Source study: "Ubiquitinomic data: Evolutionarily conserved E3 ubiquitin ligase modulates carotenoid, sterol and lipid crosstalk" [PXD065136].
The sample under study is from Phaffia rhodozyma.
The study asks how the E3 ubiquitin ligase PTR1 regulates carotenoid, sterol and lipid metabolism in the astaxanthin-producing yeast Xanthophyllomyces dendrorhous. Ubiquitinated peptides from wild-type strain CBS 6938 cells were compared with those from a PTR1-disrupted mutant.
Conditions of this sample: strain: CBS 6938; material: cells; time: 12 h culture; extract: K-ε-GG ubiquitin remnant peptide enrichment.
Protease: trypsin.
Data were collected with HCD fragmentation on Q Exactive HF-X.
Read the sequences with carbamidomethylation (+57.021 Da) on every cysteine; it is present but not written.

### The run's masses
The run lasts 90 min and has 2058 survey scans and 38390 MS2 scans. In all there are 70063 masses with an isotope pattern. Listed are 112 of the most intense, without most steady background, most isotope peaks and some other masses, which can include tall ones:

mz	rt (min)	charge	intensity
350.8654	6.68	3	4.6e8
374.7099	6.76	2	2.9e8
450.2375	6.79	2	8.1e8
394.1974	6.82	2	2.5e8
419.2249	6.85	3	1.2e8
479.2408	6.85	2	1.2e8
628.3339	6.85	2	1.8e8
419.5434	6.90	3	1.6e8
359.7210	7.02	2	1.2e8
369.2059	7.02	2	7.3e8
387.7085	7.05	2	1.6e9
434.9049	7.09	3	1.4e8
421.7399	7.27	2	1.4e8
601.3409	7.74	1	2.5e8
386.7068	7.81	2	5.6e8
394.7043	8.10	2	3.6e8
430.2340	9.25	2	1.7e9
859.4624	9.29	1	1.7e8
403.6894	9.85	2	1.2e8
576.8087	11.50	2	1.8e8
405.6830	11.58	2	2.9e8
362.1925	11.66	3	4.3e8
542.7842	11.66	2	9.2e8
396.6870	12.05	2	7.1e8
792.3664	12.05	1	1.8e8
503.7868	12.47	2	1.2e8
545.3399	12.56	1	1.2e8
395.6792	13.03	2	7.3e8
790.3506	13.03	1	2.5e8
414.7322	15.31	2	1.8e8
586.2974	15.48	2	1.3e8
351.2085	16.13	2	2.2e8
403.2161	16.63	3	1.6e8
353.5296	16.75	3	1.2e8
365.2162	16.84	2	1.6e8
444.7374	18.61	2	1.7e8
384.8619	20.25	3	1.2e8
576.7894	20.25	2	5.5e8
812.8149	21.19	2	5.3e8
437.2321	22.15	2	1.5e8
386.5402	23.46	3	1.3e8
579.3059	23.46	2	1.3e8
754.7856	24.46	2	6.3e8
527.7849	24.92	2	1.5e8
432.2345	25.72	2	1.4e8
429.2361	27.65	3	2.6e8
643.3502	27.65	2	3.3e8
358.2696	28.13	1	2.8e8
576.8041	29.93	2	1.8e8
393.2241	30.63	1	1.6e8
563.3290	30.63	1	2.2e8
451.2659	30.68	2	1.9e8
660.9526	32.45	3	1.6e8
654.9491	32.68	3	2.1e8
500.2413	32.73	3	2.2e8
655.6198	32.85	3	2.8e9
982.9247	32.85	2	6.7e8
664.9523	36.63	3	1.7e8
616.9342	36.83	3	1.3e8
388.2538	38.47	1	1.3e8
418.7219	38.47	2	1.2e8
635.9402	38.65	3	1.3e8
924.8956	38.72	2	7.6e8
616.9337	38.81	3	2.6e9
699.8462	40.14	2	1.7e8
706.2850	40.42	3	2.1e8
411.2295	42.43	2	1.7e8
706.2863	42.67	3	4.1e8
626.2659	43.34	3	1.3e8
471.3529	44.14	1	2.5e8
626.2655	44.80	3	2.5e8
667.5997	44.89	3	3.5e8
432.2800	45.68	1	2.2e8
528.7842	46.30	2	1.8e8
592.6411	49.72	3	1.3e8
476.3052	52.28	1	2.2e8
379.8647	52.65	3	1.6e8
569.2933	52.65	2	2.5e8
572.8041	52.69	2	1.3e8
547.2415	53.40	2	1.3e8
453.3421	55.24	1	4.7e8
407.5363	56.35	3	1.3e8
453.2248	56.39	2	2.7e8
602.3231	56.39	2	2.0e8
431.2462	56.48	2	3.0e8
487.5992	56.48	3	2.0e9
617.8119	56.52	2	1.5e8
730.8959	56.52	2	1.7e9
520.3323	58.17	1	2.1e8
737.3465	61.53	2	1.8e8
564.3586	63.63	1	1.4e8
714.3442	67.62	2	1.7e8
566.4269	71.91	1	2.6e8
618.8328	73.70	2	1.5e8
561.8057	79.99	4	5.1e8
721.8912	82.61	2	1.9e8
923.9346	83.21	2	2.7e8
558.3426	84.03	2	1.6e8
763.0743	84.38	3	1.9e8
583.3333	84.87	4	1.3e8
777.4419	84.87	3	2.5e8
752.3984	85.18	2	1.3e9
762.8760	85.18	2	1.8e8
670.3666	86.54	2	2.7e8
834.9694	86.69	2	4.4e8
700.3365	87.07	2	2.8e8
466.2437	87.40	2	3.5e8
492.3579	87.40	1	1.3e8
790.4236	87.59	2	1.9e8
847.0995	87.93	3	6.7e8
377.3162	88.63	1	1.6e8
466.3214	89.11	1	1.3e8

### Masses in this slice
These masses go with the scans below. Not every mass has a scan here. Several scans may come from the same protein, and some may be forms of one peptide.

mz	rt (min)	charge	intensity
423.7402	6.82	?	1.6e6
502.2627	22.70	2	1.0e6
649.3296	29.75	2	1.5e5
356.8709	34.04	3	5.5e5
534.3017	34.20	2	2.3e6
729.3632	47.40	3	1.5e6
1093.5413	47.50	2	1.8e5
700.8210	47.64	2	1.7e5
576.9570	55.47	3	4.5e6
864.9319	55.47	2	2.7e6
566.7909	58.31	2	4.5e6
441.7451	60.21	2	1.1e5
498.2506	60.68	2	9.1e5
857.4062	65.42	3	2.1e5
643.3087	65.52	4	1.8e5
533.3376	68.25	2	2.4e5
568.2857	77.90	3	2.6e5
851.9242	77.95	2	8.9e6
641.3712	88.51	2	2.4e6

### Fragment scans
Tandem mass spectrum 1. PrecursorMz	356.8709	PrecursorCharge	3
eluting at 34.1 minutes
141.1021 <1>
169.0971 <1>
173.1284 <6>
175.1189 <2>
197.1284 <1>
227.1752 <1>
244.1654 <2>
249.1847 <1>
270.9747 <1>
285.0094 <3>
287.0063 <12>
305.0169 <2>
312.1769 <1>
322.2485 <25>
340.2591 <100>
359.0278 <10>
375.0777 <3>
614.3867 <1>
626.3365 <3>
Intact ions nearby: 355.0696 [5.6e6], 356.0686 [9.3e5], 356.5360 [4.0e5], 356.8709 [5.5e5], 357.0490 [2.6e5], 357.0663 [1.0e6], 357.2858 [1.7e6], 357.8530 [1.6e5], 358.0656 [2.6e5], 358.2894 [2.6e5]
Interpreted peaks: y1 +R at 175.1189, y2 +H at 312.1769, y5 +SNI at 626.3365, a2 at 173.1284
Match: SLQISNIHR with an M+1 precursor (0.65); anything else (0.35)

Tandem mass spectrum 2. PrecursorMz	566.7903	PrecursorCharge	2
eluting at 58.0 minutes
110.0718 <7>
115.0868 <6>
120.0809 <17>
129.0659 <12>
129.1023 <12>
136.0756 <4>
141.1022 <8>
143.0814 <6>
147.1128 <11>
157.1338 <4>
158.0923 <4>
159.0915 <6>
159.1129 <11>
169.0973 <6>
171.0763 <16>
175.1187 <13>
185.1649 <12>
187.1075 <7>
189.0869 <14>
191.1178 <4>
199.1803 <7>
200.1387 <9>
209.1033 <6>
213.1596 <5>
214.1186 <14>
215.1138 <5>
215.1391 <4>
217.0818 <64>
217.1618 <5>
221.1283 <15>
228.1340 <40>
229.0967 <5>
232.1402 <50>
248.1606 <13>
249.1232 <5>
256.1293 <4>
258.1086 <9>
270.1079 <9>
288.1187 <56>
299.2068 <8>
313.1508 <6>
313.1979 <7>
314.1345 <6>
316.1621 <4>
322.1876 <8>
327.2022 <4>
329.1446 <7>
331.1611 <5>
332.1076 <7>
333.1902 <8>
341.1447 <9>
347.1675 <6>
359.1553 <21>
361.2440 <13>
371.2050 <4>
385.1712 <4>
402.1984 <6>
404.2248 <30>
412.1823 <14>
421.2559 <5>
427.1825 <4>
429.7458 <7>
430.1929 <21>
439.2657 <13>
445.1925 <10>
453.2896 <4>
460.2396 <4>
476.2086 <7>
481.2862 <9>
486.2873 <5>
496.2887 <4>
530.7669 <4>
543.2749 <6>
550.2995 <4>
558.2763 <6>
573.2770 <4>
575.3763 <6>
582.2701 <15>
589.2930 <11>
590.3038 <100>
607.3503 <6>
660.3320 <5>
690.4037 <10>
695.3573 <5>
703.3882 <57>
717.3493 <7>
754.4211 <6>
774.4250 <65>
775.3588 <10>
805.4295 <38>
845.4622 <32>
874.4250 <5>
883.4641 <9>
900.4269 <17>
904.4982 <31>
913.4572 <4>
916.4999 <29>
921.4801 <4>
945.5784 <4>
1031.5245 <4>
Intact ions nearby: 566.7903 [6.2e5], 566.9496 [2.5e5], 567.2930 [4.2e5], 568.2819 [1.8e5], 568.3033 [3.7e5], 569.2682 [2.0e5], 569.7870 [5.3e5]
Interpreted peaks: y1 +R at 175.1187, y2 +G at 232.1402, y3 +T at 333.1902, y4 +A at 404.2248, y5 +W at 590.3038, y6 +I at 703.3882, y7 +A at 774.4250, y8 +A at 845.4622, y9 +A at 916.4999, y10 +D at 1031.5245, b2 +TD at 217.0818, b3 +A at 288.1187, b4 +A at 359.1553, b5 +A at 430.1929, b6 +I at 543.2749, y1-NH3 at 158.0923, y2-NH3 at 215.1138, y3-NH3 at 316.1621, y5-NH3 at 573.2770, b3-H2O at 270.1079, b4-H2O at 341.1447, b5-H2O at 412.1823, a2 at 189.0869, a4 at 331.1611, a5 at 402.1984, precursor-NH3^2+ at 558.2763, internal-AA-CO at 115.0868, internal-AA at 143.0814, internal-AAA at 214.1186, internal-DAA at 258.1086, internal-DAAA at 329.1446, internal-AIW at 371.2050, immonium W at 159.0915
Match: TDAAAIWATGR (0.99)
Apparently also in the isolation window: GGIVDDTIITK (2+), giving y1 at 147.1128, b3 at 228.1340, y2 at 248.1606, b4 at 327.2022, y3 at 361.2440, y5 at 575.3763, y6 at 690.4037, y7 at 805.4295, y8 at 904.4982

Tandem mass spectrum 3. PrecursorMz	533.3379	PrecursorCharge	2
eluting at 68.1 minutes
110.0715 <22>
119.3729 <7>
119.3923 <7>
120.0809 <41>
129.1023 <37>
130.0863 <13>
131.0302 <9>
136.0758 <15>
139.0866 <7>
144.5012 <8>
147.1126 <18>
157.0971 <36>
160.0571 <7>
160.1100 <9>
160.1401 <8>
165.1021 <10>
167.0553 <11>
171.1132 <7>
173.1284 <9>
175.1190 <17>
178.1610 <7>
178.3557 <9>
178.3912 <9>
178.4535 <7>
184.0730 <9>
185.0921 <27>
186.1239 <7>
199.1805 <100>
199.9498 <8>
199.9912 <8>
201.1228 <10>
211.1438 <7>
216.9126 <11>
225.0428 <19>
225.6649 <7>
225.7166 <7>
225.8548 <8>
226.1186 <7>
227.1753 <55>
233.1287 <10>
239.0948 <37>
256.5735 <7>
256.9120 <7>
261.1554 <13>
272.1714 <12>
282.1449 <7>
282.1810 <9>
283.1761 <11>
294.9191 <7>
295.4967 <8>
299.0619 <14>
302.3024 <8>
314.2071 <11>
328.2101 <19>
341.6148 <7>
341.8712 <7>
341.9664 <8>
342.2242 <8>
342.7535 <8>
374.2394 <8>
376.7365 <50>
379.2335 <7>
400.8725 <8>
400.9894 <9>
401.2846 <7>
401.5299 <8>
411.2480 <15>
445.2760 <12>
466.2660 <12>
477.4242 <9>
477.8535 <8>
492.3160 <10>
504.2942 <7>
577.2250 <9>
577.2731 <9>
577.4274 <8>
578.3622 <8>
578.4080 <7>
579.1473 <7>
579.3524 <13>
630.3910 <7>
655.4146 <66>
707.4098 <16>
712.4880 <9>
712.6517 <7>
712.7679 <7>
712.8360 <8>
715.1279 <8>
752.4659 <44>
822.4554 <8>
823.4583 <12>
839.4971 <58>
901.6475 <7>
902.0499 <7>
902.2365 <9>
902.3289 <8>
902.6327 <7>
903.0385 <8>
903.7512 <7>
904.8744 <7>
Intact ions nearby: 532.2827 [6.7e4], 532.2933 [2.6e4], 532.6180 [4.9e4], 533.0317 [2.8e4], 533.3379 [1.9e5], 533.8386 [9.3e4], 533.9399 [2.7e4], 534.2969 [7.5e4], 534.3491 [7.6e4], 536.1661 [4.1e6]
Interpreted peaks: y1 +K at 147.1126, y2 +N at 261.1554, y3 +I at 374.2394, y4 +A at 445.2760, y6 +PI at 655.4146, y6^2+ at 328.2101, y7 +P at 752.4659, y7^2+ at 376.7365, y8 +S at 839.4971, b2 +LL at 227.1753, b3 +S at 314.2071, y1-H2O at 129.1023, y1-NH3 at 130.0863, y8-H2O^2+ at 411.2480, a2 at 199.1805, internal-SPP at 282.1449, internal-PIA at 282.1810, internal-PPIA at 379.2335, internal-PPIAI at 492.3160
Match: LLSPPIAINK (0.99)

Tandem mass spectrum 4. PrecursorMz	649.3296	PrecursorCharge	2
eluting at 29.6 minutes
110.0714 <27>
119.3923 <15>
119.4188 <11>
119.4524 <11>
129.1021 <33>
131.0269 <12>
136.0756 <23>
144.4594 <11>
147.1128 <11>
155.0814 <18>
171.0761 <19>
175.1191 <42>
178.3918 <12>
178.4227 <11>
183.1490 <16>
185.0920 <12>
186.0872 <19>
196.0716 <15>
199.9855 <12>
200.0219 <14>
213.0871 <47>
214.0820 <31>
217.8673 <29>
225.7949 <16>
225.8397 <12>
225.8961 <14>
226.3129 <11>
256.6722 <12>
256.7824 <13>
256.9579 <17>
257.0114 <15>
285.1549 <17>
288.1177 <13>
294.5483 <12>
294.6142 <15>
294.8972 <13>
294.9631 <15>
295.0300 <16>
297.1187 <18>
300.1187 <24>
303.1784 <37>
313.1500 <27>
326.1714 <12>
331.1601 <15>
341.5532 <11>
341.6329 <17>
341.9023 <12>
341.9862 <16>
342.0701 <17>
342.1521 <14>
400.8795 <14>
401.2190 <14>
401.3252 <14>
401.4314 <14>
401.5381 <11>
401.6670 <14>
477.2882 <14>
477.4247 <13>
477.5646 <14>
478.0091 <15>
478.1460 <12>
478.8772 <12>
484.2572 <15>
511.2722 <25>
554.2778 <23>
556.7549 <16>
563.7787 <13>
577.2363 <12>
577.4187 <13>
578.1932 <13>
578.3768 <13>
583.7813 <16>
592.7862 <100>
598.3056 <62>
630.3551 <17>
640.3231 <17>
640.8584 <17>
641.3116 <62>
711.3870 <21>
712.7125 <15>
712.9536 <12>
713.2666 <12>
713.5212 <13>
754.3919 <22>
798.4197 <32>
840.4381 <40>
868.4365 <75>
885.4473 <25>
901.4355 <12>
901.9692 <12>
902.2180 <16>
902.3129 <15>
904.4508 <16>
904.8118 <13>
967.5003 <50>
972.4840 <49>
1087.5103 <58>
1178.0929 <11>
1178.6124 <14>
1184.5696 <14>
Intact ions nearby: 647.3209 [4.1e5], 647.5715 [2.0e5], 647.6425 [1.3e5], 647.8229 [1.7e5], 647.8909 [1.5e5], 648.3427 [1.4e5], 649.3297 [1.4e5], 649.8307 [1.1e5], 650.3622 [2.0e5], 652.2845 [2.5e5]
Interpreted peaks: y1 +R at 175.1191, y5 at 511.2722, y6 +S at 598.3056, y7 +L at 711.3870, y8 +S at 798.4197, y9 +S at 885.4473, y10 +S at 972.4840, y11 +D at 1087.5103, y12 +P at 1184.5696, y12^2+ at 592.7862, b3 +LPD at 326.1714, y12-H2O^2+ at 583.7813, a2 at 183.1490, precursor-H2O^2+ at 640.3231, internal-PDS at 300.1187, immonium H at 110.0714
Match: LPDSSSLSGAHAR (0.99)

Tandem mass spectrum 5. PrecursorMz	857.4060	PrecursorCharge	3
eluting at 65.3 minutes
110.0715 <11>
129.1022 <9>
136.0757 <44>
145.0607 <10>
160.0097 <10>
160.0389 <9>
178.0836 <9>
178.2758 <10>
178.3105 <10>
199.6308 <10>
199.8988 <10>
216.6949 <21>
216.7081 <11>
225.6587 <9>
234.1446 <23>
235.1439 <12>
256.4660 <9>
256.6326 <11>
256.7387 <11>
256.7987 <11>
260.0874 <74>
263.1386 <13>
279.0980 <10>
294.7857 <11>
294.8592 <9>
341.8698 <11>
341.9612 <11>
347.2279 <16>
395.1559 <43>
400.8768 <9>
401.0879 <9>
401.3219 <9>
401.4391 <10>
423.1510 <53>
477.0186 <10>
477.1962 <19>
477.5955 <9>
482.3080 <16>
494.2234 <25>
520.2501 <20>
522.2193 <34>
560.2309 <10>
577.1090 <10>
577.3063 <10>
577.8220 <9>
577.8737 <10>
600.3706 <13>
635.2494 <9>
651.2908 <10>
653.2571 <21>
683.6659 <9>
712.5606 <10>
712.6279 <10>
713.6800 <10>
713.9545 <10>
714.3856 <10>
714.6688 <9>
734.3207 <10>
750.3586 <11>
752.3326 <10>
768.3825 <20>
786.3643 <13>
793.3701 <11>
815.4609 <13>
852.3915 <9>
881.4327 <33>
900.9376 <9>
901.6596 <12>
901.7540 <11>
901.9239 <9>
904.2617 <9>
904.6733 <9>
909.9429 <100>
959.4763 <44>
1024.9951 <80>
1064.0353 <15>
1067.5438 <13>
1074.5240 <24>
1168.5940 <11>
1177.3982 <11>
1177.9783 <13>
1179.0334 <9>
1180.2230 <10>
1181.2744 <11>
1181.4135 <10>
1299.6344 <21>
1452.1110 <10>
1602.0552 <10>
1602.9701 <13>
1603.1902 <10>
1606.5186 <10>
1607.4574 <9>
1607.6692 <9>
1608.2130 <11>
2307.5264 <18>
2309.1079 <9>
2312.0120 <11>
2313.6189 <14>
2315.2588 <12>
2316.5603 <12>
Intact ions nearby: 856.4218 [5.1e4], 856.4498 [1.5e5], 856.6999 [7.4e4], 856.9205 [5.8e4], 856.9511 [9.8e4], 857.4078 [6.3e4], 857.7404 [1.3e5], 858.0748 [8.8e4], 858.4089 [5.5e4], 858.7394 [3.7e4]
Interpreted peaks: y2 +SK at 234.1446, y3 +I at 347.2279, y6 +GPV at 600.3706, y8 +NT at 815.4609, y10 +HD at 1067.5438, y11 +T at 1168.5940, y12 +M at 1299.6344, y14^2+ +HV at 768.3825, y16^2+ +PE at 881.4327, y17^2+ +G at 909.9429, y18^2+ +V at 959.4763, y19^2+ +M at 1024.9951, y20^2+ +V at 1074.5240, b2 +SG at 145.0607, b3 +D at 260.0874, b4 +Y at 423.1510, b5 +V at 522.2193, b6 +M at 653.2571, b7 +V at 752.3326, y1-H2O at 129.1022, y17-H2O^2+ at 900.9376, b6-H2O at 635.2494, b7-H2O at 734.3207, a4 at 395.1559, a5 at 494.2234, internal-YV-CO at 235.1439, internal-YV at 263.1386, internal-DY at 279.0980, immonium H at 110.0715, immonium Y at 136.0757
Match: SGDYVMVGPEHVMTHDNTGPVISK (0.99)

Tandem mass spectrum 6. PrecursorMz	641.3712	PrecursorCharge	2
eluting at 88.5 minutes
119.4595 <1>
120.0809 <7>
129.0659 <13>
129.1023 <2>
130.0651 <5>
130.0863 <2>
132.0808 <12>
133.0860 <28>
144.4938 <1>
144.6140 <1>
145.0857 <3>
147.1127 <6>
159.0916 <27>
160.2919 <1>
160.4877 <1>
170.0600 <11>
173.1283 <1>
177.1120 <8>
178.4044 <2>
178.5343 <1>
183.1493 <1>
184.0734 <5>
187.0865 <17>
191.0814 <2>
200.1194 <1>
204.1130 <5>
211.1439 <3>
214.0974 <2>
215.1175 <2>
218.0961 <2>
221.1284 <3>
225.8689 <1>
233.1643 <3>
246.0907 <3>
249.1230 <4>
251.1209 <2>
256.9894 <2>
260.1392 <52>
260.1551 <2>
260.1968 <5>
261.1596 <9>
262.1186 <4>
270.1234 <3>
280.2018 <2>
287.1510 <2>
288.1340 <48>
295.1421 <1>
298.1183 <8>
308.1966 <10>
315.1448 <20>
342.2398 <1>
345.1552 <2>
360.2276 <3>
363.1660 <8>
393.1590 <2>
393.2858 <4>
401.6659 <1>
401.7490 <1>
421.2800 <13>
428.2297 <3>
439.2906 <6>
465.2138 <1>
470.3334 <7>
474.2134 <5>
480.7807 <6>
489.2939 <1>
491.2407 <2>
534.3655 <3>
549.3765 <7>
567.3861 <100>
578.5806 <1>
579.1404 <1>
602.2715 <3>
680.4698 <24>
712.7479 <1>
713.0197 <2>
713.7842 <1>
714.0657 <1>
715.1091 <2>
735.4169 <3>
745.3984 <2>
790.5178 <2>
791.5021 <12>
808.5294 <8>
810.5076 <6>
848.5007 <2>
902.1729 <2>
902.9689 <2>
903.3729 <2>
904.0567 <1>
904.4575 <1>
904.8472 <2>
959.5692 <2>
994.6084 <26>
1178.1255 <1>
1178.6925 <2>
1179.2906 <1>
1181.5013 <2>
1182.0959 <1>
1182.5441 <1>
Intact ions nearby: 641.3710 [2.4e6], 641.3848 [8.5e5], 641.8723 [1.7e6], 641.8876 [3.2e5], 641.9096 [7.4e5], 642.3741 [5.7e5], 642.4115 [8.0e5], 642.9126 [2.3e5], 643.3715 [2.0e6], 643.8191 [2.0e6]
Interpreted peaks: y1 +K at 147.1127, y2 +I at 260.1968, y4 +PI at 470.3334, y5 +P at 567.3861, y6 +I at 680.4698, y7 +Q at 808.5294, y8 +W at 994.6084, b2 +TW at 288.1340, b3 +W at 474.2134, b4 +Q at 602.2715, y1-H2O at 129.1023, y1-NH3 at 130.0863, y7-NH3 at 791.5021, y8-NH3^2+ at 489.2939, b2-H2O at 270.1234, a2 at 260.1392, internal-IP-CO at 183.1493, internal-IP at 211.1439, internal-WQ-CO at 287.1510, internal-IPP at 308.1966, internal-WQ at 315.1448, internal-IPPI at 421.2800, internal-WQI at 428.2297, immonium W at 159.0916
Match: TWWQIPPIIK (0.99)

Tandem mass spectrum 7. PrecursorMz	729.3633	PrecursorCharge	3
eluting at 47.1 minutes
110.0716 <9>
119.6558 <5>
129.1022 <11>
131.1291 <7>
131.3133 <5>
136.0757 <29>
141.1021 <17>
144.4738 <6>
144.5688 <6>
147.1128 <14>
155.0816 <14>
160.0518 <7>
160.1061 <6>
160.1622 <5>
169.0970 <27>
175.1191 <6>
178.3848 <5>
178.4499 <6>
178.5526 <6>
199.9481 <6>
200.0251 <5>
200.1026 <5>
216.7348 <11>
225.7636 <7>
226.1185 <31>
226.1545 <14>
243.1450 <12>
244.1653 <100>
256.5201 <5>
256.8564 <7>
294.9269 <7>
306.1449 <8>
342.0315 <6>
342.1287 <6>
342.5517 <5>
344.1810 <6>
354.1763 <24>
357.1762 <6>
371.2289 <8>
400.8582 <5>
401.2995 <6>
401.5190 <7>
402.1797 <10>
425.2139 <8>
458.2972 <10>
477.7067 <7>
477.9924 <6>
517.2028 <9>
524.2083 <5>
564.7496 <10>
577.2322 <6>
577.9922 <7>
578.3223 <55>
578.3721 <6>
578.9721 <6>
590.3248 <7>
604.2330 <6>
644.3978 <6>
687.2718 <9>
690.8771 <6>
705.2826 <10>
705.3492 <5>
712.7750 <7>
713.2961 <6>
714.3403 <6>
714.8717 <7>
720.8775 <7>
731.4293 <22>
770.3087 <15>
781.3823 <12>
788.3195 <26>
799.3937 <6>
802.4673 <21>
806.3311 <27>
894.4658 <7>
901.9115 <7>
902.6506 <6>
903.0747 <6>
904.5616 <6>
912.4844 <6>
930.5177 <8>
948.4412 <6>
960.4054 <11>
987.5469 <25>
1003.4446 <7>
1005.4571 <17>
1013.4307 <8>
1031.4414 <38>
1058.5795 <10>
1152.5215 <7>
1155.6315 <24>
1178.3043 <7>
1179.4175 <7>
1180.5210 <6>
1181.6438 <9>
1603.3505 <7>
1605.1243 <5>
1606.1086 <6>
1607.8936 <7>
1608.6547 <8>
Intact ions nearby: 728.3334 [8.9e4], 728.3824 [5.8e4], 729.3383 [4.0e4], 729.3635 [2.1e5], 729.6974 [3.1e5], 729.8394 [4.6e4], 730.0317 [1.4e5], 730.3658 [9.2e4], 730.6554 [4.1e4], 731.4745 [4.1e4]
Interpreted peaks: y1 +K at 147.1128, y2 +P at 244.1653, y4 +TI at 458.2972, y6 +SV at 644.3978, y7 +S at 731.4293, y8 +A at 802.4673, y9 +Q at 930.5177, y10 +G at 987.5469, y11 +A at 1058.5795, y12 +P at 1155.6315, y12^2+ at 578.3223, y15^2+ +PGA at 690.8771, b3 +TYH at 402.1797, b4 +D at 517.2028, b5 +S at 604.2330, b6 +T at 705.2826, b7 +T at 806.3311, b9 +PG at 960.4054, b10 +A at 1031.4414, b11^2+ +P at 564.7496, y1-H2O at 129.1022, y2-H2O at 226.1545, b6-H2O at 687.2718, b7-H2O at 788.3195, b10-H2O at 1013.4307, a10 at 1003.4446, internal-AP-CO at 141.1021, internal-PG at 155.0816, internal-AP at 169.0970, internal-QA at 200.1026, internal-PGA at 226.1185, internal-PAGQ at 354.1763, internal-TTPG at 357.1762, internal-PAGQA at 425.2139, immonium H at 110.0716, immonium Y at 136.0757
Match: TYHDSTTPGAPAGQASSVTIPK (0.99)

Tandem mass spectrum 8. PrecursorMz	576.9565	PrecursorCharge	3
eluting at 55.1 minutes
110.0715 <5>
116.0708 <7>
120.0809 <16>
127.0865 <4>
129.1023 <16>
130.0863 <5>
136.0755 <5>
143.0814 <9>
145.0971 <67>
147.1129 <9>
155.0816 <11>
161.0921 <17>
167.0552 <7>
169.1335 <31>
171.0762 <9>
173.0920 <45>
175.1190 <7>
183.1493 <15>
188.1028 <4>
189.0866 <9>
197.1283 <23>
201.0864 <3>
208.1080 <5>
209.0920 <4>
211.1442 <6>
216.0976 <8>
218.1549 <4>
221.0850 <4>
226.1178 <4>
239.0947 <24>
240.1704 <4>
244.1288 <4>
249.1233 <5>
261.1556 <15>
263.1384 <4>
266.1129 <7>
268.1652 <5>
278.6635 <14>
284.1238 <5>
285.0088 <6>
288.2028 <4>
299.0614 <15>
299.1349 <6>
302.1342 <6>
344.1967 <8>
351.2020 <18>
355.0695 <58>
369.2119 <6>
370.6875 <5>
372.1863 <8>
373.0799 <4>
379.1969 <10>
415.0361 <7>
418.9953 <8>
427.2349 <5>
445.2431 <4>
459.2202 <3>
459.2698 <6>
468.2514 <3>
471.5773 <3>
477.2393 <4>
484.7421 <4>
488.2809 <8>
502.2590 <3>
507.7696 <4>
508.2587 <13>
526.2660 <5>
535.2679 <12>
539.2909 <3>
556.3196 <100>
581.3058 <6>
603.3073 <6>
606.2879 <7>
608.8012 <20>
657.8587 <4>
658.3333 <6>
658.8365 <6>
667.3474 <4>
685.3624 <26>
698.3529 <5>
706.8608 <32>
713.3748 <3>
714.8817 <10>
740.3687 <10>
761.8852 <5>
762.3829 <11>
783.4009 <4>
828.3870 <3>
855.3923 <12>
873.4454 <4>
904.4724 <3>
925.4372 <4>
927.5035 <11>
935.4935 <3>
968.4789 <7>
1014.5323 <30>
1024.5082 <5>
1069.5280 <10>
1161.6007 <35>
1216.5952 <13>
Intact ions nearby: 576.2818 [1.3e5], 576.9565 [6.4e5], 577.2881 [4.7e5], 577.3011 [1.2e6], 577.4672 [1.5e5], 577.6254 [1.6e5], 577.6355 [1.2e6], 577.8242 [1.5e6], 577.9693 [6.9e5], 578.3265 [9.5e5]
Interpreted peaks: y1 +K at 147.1129, y2 +N at 261.1556, y4 +VQ at 488.2809, y5 +D at 603.3073, y6 +H at 740.3687, y6^2+ at 370.6875, y7 +D at 855.3923, y8 +L at 968.4789, y8^2+ at 484.7421, y9 +T at 1069.5280, y9^2+ at 535.2679, y10 +F at 1216.5952, y10^2+ at 608.8012, y11^2+ +V at 658.3333, y12^2+ +P at 706.8608, y12^3+ at 471.5773, b2 +TS at 189.0866, y1-H2O at 129.1023, y1-NH3 at 130.0863, y2-NH3 at 244.1288, y3-NH3 at 372.1863, y9-H2O^2+ at 526.2660, y12-NH3^2+ at 698.3529, y13-H2O^2+ at 761.8852, y13-NH3^2+ at 762.3829, b2-H2O at 171.0762, b3-H2O at 299.1349, a2 at 161.0921, internal-PVF at 344.1967, internal-PVFT at 445.2431, immonium H at 110.0715, immonium F at 120.0809, y11^2+ M+1 at 658.8365
Match: TSQPVFTLDHDVQNK (0.99)

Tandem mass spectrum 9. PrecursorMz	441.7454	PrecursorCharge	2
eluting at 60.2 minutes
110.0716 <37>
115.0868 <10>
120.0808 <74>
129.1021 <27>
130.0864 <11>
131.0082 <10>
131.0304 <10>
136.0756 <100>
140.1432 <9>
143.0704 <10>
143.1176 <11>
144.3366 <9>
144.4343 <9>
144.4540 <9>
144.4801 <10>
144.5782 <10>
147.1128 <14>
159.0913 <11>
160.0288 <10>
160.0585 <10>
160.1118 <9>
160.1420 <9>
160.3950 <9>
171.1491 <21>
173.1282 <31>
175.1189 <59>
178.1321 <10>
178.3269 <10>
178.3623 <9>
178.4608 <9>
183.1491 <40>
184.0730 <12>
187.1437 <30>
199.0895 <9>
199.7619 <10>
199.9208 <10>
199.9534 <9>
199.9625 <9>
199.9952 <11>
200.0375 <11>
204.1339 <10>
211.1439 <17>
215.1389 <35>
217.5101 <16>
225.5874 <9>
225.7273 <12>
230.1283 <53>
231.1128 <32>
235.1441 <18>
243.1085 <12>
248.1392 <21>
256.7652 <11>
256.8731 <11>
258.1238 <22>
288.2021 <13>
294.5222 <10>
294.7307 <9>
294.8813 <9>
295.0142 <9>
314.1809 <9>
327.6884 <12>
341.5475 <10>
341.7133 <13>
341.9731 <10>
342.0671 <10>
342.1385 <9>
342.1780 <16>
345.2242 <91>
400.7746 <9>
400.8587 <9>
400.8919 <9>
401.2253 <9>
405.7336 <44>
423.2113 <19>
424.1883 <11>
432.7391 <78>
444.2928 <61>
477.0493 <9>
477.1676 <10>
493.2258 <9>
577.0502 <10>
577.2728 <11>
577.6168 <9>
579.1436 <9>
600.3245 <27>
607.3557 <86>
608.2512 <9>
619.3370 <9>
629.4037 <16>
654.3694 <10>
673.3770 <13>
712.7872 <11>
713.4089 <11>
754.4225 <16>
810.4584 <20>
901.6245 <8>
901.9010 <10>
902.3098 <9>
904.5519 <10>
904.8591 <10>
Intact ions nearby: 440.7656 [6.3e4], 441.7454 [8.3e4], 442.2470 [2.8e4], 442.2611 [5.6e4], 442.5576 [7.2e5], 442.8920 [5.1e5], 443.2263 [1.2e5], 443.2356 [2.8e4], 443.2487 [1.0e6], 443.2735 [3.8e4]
Interpreted peaks: y1 +R at 175.1189, y2 +L at 288.2021, y3 +G at 345.2242, y4 +V at 444.2928, y5 +Y at 607.3557, y6 +F at 754.4225, b2-H2O at 258.1238, b5-H2O at 577.2728, a2 at 248.1392, precursor-H2O^2+ at 432.7391, immonium F at 120.0808, immonium Y at 136.0756
Match: QFYVGLR (0.95)

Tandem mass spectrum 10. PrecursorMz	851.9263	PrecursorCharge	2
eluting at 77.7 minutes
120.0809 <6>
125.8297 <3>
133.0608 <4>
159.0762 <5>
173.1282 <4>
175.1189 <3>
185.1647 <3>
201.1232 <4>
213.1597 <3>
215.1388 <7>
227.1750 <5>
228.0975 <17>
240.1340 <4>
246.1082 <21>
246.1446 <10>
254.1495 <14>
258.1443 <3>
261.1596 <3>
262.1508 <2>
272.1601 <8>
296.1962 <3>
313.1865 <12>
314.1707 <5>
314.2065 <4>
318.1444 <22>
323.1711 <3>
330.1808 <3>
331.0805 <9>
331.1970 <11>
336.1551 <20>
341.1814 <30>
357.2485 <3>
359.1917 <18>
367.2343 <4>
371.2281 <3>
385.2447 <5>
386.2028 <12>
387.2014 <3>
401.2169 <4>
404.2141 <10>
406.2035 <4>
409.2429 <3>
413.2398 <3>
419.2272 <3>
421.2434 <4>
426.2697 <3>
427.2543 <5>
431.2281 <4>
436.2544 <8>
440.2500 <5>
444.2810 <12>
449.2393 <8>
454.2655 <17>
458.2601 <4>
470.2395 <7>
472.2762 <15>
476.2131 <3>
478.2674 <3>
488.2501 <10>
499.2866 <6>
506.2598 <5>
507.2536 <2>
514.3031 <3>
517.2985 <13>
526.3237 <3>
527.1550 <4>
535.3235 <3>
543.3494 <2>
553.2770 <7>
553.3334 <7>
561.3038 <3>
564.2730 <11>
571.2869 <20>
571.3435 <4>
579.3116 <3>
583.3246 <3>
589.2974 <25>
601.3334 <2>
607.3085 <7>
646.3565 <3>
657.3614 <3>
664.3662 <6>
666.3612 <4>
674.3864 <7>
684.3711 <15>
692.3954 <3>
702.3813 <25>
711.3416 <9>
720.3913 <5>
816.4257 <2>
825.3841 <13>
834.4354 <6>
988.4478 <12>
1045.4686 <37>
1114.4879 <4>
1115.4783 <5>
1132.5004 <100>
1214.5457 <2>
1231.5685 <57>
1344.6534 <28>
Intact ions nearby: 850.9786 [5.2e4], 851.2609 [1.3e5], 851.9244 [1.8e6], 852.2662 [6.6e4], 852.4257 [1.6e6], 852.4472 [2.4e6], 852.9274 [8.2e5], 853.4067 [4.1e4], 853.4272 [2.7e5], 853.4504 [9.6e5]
Interpreted peaks: y1 +R at 175.1189, y2 +S at 262.1508, y4 +GS at 406.2035, y5 +T at 507.2536, y6 +G at 564.2730, y7 +F at 711.3416, y8 +N at 825.3841, y9 +Y at 988.4478, y10 +G at 1045.4686, y11 +S at 1132.5004, y12 +V at 1231.5685, y13 +L at 1344.6534, b2 +TG at 159.0762, b3 +S at 246.1082, b4 +I at 359.1917, b5 +L at 472.2762, b6 +V at 571.3435, y11-H2O at 1114.4879, y11-NH3 at 1115.4783, y12-NH3 at 1214.5457, b3-H2O at 228.0975, b4-H2O at 341.1814, b5-H2O at 454.2655, b6-H2O at 553.3334, a4 at 331.1970, a5 at 444.2810, a6 at 543.3494, internal-SI-CO at 173.1282, internal-LV-CO at 185.1647, internal-SI at 201.1232, internal-LV at 213.1597, internal-IL at 227.1750, internal-GSI-H2O at 240.1340, internal-GSI at 258.1443, internal-SIL-H2O at 296.1962, internal-SIL at 314.2065, internal-GSIL at 371.2281, immonium F at 120.0809
Match: TGSILVSGYNFGTGSSR (0.99)

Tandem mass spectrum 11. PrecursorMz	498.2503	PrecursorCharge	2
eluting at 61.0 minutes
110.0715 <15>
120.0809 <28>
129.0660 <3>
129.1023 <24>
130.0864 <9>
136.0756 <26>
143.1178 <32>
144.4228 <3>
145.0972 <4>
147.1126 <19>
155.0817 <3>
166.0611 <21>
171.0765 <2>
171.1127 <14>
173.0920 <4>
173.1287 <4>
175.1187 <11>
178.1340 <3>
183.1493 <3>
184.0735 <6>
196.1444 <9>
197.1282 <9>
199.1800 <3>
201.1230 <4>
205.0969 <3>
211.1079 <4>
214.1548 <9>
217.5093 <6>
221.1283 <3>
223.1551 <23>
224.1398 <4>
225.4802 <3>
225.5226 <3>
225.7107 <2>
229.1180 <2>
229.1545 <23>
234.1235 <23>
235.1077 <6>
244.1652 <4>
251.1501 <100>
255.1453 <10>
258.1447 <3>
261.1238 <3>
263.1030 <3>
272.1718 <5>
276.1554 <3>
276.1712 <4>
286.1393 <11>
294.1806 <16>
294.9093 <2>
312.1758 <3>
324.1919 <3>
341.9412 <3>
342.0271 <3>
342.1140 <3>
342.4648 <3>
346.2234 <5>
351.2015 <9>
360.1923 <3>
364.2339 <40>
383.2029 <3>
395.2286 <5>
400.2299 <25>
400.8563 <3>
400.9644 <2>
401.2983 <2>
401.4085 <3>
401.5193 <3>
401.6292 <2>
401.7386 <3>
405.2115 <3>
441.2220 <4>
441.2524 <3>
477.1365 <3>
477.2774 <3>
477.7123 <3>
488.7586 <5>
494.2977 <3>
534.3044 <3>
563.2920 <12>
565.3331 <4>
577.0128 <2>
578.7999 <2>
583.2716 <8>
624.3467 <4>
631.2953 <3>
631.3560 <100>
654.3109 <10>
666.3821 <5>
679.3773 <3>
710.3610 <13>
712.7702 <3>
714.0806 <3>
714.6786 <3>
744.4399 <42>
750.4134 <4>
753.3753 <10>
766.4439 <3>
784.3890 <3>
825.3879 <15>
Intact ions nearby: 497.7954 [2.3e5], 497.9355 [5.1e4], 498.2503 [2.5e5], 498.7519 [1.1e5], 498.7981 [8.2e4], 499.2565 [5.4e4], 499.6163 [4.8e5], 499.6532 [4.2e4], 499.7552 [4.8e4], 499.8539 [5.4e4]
Interpreted peaks: y1 +R at 175.1187, y4 +PAG at 400.2299, y5 +Y at 563.2920, y6 +F at 710.3610, y7 +D at 825.3879, b2 +GI at 171.1127, b3 +D at 286.1393, y4-NH3 at 383.2029, a2 at 143.1178, a3 at 258.1447, immonium F at 120.0809, immonium Y at 136.0756
Match: GIDFYPAGR (0.99)

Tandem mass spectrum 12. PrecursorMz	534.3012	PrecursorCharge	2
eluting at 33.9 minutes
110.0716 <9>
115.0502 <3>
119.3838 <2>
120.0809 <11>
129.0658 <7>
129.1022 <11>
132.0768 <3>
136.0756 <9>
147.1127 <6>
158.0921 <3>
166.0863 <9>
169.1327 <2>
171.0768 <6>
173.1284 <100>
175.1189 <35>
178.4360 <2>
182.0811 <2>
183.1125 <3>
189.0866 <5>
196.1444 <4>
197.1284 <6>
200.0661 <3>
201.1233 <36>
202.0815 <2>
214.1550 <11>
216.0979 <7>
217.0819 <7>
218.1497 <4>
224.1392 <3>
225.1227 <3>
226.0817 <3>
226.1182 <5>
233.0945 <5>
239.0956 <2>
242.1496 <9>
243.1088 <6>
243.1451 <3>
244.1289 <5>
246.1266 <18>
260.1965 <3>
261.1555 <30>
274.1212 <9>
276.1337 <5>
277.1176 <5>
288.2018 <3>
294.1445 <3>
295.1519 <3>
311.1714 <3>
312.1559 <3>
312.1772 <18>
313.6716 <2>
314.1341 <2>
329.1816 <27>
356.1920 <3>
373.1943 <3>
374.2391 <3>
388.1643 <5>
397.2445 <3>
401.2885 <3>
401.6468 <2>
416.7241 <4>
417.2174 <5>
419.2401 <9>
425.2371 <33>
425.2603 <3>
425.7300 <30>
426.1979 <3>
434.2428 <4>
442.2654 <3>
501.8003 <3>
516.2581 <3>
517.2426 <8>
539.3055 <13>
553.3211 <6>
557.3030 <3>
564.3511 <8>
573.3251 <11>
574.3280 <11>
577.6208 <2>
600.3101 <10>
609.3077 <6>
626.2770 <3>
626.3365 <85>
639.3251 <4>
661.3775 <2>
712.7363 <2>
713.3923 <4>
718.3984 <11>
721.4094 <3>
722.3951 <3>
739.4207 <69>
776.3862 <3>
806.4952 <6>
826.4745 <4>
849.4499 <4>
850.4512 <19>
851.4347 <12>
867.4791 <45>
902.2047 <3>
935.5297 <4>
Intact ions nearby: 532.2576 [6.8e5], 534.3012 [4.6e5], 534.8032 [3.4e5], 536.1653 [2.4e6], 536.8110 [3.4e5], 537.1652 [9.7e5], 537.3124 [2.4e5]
Interpreted peaks: y1 +R at 175.1189, y2 +H at 312.1772, y3 +I at 425.2603, y4 +N at 539.3055, y5 +S at 626.3365, y5^2+ at 313.6716, y6 +I at 739.4207, y7 +Q at 867.4791, y7^2+ at 434.2428, b2 +SL at 201.1233, b3 +Q at 329.1816, b4 +I at 442.2654, y1-NH3 at 158.0921, y2-NH3 at 295.1519, y5-NH3 at 609.3077, y6-H2O at 721.4094, y6-NH3 at 722.3951, y7-NH3 at 850.4512, y7-NH3^2+ at 425.7300, b2-H2O at 183.1125, b3-H2O at 311.1714, b3-NH3 at 312.1559, b4-NH3 at 425.2371, a2 at 173.1284, internal-SN at 202.0815, internal-LQ-CO at 214.1550, internal-LQ at 242.1496, immonium H at 110.0716
Match: SLQISNIHR (0.99)

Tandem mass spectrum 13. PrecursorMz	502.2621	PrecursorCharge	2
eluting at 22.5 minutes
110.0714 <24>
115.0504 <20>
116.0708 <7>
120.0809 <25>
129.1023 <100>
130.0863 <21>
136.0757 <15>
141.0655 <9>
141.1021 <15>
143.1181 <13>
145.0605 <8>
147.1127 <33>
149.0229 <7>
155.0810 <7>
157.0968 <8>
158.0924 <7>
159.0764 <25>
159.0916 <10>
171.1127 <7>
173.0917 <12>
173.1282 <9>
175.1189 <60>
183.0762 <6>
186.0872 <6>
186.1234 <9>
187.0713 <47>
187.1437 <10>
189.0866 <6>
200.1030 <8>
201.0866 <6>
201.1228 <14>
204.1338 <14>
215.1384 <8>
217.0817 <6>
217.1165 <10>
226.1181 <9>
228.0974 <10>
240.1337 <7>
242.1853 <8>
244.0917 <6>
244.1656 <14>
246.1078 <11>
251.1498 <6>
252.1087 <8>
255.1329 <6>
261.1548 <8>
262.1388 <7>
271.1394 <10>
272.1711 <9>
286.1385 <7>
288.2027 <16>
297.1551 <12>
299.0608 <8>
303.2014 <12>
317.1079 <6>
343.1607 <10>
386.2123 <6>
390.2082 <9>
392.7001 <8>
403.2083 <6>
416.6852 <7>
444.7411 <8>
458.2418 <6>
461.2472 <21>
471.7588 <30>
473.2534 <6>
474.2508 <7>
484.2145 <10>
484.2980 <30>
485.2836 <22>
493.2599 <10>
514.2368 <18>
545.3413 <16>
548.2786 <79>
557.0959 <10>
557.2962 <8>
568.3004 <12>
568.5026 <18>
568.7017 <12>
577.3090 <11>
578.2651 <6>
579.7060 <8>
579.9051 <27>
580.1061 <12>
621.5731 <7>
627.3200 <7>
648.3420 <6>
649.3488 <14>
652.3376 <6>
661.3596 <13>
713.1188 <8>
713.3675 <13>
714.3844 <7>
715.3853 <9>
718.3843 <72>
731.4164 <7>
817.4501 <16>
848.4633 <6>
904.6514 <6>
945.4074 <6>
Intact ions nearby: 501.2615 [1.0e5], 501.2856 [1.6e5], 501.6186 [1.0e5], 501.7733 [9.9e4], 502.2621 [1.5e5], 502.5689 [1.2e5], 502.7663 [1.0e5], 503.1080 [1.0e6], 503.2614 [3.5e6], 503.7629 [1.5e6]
Interpreted peaks: y1 +R at 175.1189, y3 +TN at 390.2082, y4 +A at 461.2472, y5 +S at 548.2786, y6 +I at 661.3596, y7 +G at 718.3843, y8 +V at 817.4501, b2 +GE at 187.0713, b3 +V at 286.1385, b4 +G at 343.1607, y1-NH3 at 158.0924, a2 at 159.0764, precursor-H2O^2+ at 493.2599
Match: GEVGISATNR (0.99)

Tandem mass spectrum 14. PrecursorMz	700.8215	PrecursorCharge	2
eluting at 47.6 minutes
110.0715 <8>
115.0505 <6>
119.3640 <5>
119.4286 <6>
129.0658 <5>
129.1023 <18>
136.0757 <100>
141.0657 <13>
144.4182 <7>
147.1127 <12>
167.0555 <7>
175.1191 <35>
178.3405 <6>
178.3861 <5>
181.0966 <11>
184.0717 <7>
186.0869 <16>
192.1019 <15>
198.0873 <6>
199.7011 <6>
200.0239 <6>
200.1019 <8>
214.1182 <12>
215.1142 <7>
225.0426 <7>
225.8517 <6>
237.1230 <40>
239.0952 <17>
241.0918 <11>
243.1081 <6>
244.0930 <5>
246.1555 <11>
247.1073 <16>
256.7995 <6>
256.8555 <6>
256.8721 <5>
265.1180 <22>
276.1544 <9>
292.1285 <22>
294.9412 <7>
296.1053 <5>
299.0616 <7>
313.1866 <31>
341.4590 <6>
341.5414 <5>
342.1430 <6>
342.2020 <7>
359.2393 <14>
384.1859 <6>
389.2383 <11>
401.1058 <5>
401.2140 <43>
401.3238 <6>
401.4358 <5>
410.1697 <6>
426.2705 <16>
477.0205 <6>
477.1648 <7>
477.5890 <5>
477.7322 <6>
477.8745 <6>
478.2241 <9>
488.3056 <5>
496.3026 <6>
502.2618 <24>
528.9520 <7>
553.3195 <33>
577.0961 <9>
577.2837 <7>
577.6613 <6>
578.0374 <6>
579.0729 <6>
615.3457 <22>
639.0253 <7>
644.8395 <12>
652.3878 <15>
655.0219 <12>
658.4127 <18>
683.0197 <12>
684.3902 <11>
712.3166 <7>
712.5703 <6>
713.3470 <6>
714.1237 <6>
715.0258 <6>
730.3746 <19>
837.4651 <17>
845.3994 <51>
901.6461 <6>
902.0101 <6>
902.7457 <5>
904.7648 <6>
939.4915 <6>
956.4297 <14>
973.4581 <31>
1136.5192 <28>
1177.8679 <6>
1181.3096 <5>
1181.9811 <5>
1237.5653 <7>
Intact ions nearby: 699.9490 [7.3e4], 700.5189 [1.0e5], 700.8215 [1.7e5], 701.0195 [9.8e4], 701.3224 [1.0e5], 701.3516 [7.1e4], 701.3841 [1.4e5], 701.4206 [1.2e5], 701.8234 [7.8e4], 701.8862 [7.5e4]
Interpreted peaks: y1 +R at 175.1191, y3 +PE at 401.2140, y4 +T at 502.2618, y5 +I at 615.3457, y6 +D at 730.3746, y7 +D at 845.3994, y8 +Q at 973.4581, y9 +Y at 1136.5192, y10 +T at 1237.5653, b2 +YT at 265.1180, y3-NH3 at 384.1859, y6-NH3 at 713.3470, y8-NH3 at 956.4297, y8-H2O^2+ at 478.2241, b2-H2O at 247.1073, b3-H2O at 410.1697, a2 at 237.1230, immonium Y at 136.0757
Match: YTYQDDITPER (0.99)

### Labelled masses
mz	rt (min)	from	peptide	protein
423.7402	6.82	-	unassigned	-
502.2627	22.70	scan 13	GEVGISATNR	Homoaconitase, mitochondrial (A0A0F7SF17)
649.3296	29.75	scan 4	LPDSSSLSGAHAR	Homoaconitase, mitochondrial (A0A0F7SF17)
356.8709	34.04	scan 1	SLQISNIHR with an M+1 precursor (uncertain)	Homoaconitase, mitochondrial (A0A0F7SF17), if the peptide is right
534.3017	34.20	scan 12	SLQISNIHR	Homoaconitase, mitochondrial (A0A0F7SF17)
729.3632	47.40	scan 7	TYHDSTTPGAPAGQASSVTIPK	DNA replication licensing factor MCM3 (A0A0F7SM38)
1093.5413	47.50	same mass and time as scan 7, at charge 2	TYHDSTTPGAPAGQASSVTIPK	DNA replication licensing factor MCM3 (A0A0F7SM38)
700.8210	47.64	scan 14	YTYQDDITPER	Homoaconitase, mitochondrial (A0A0F7SF17)
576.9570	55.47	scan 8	TSQPVFTLDHDVQNK	Homoaconitase, mitochondrial (A0A0F7SF17)
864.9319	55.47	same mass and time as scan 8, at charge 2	TSQPVFTLDHDVQNK	Homoaconitase, mitochondrial (A0A0F7SF17)
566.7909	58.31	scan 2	TDAAAIWATGR	Homoaconitase, mitochondrial (A0A0F7SF17)
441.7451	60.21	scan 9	QFYVGLR	DNA replication licensing factor MCM3 (A0A0F7SM38)
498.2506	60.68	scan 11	GIDFYPAGR	Homoaconitase, mitochondrial (A0A0F7SF17)
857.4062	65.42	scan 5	SGDYVMVGPEHVMTHDNTGPVISK	Homoaconitase, mitochondrial (A0A0F7SF17)
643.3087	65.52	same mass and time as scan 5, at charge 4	SGDYVMVGPEHVMTHDNTGPVISK	Homoaconitase, mitochondrial (A0A0F7SF17)
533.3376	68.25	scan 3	LLSPPIAINK	Homoaconitase, mitochondrial (A0A0F7SF17)
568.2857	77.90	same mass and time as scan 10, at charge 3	TGSILVSGYNFGTGSSR	Homoaconitase, mitochondrial (A0A0F7SF17)
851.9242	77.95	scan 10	TGSILVSGYNFGTGSSR	Homoaconitase, mitochondrial (A0A0F7SF17)
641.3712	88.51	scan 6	TWWQIPPIIK	Homoaconitase, mitochondrial (A0A0F7SF17)

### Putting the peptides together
- Scans 2, 3, 4, 5, 6, 8, 10, 11, 12, 13 and 14: 11 peptides of Homoaconitase, mitochondrial (A0A0F7SF17, Phaffia rhodozyma). These scans cover residues 47-70, 73-96, 115-123, 165-185, 265-277, 329-338, 418-427, 533-543 and 576-592 of its 711 residues. Scan 1 may belong here too.
- Scans 7 and 9: 2 peptides of DNA replication licensing factor MCM3 (A0A0F7SM38, Phaffia rhodozyma). These scans cover residues 103-109 and 164-185 of its 884 residues.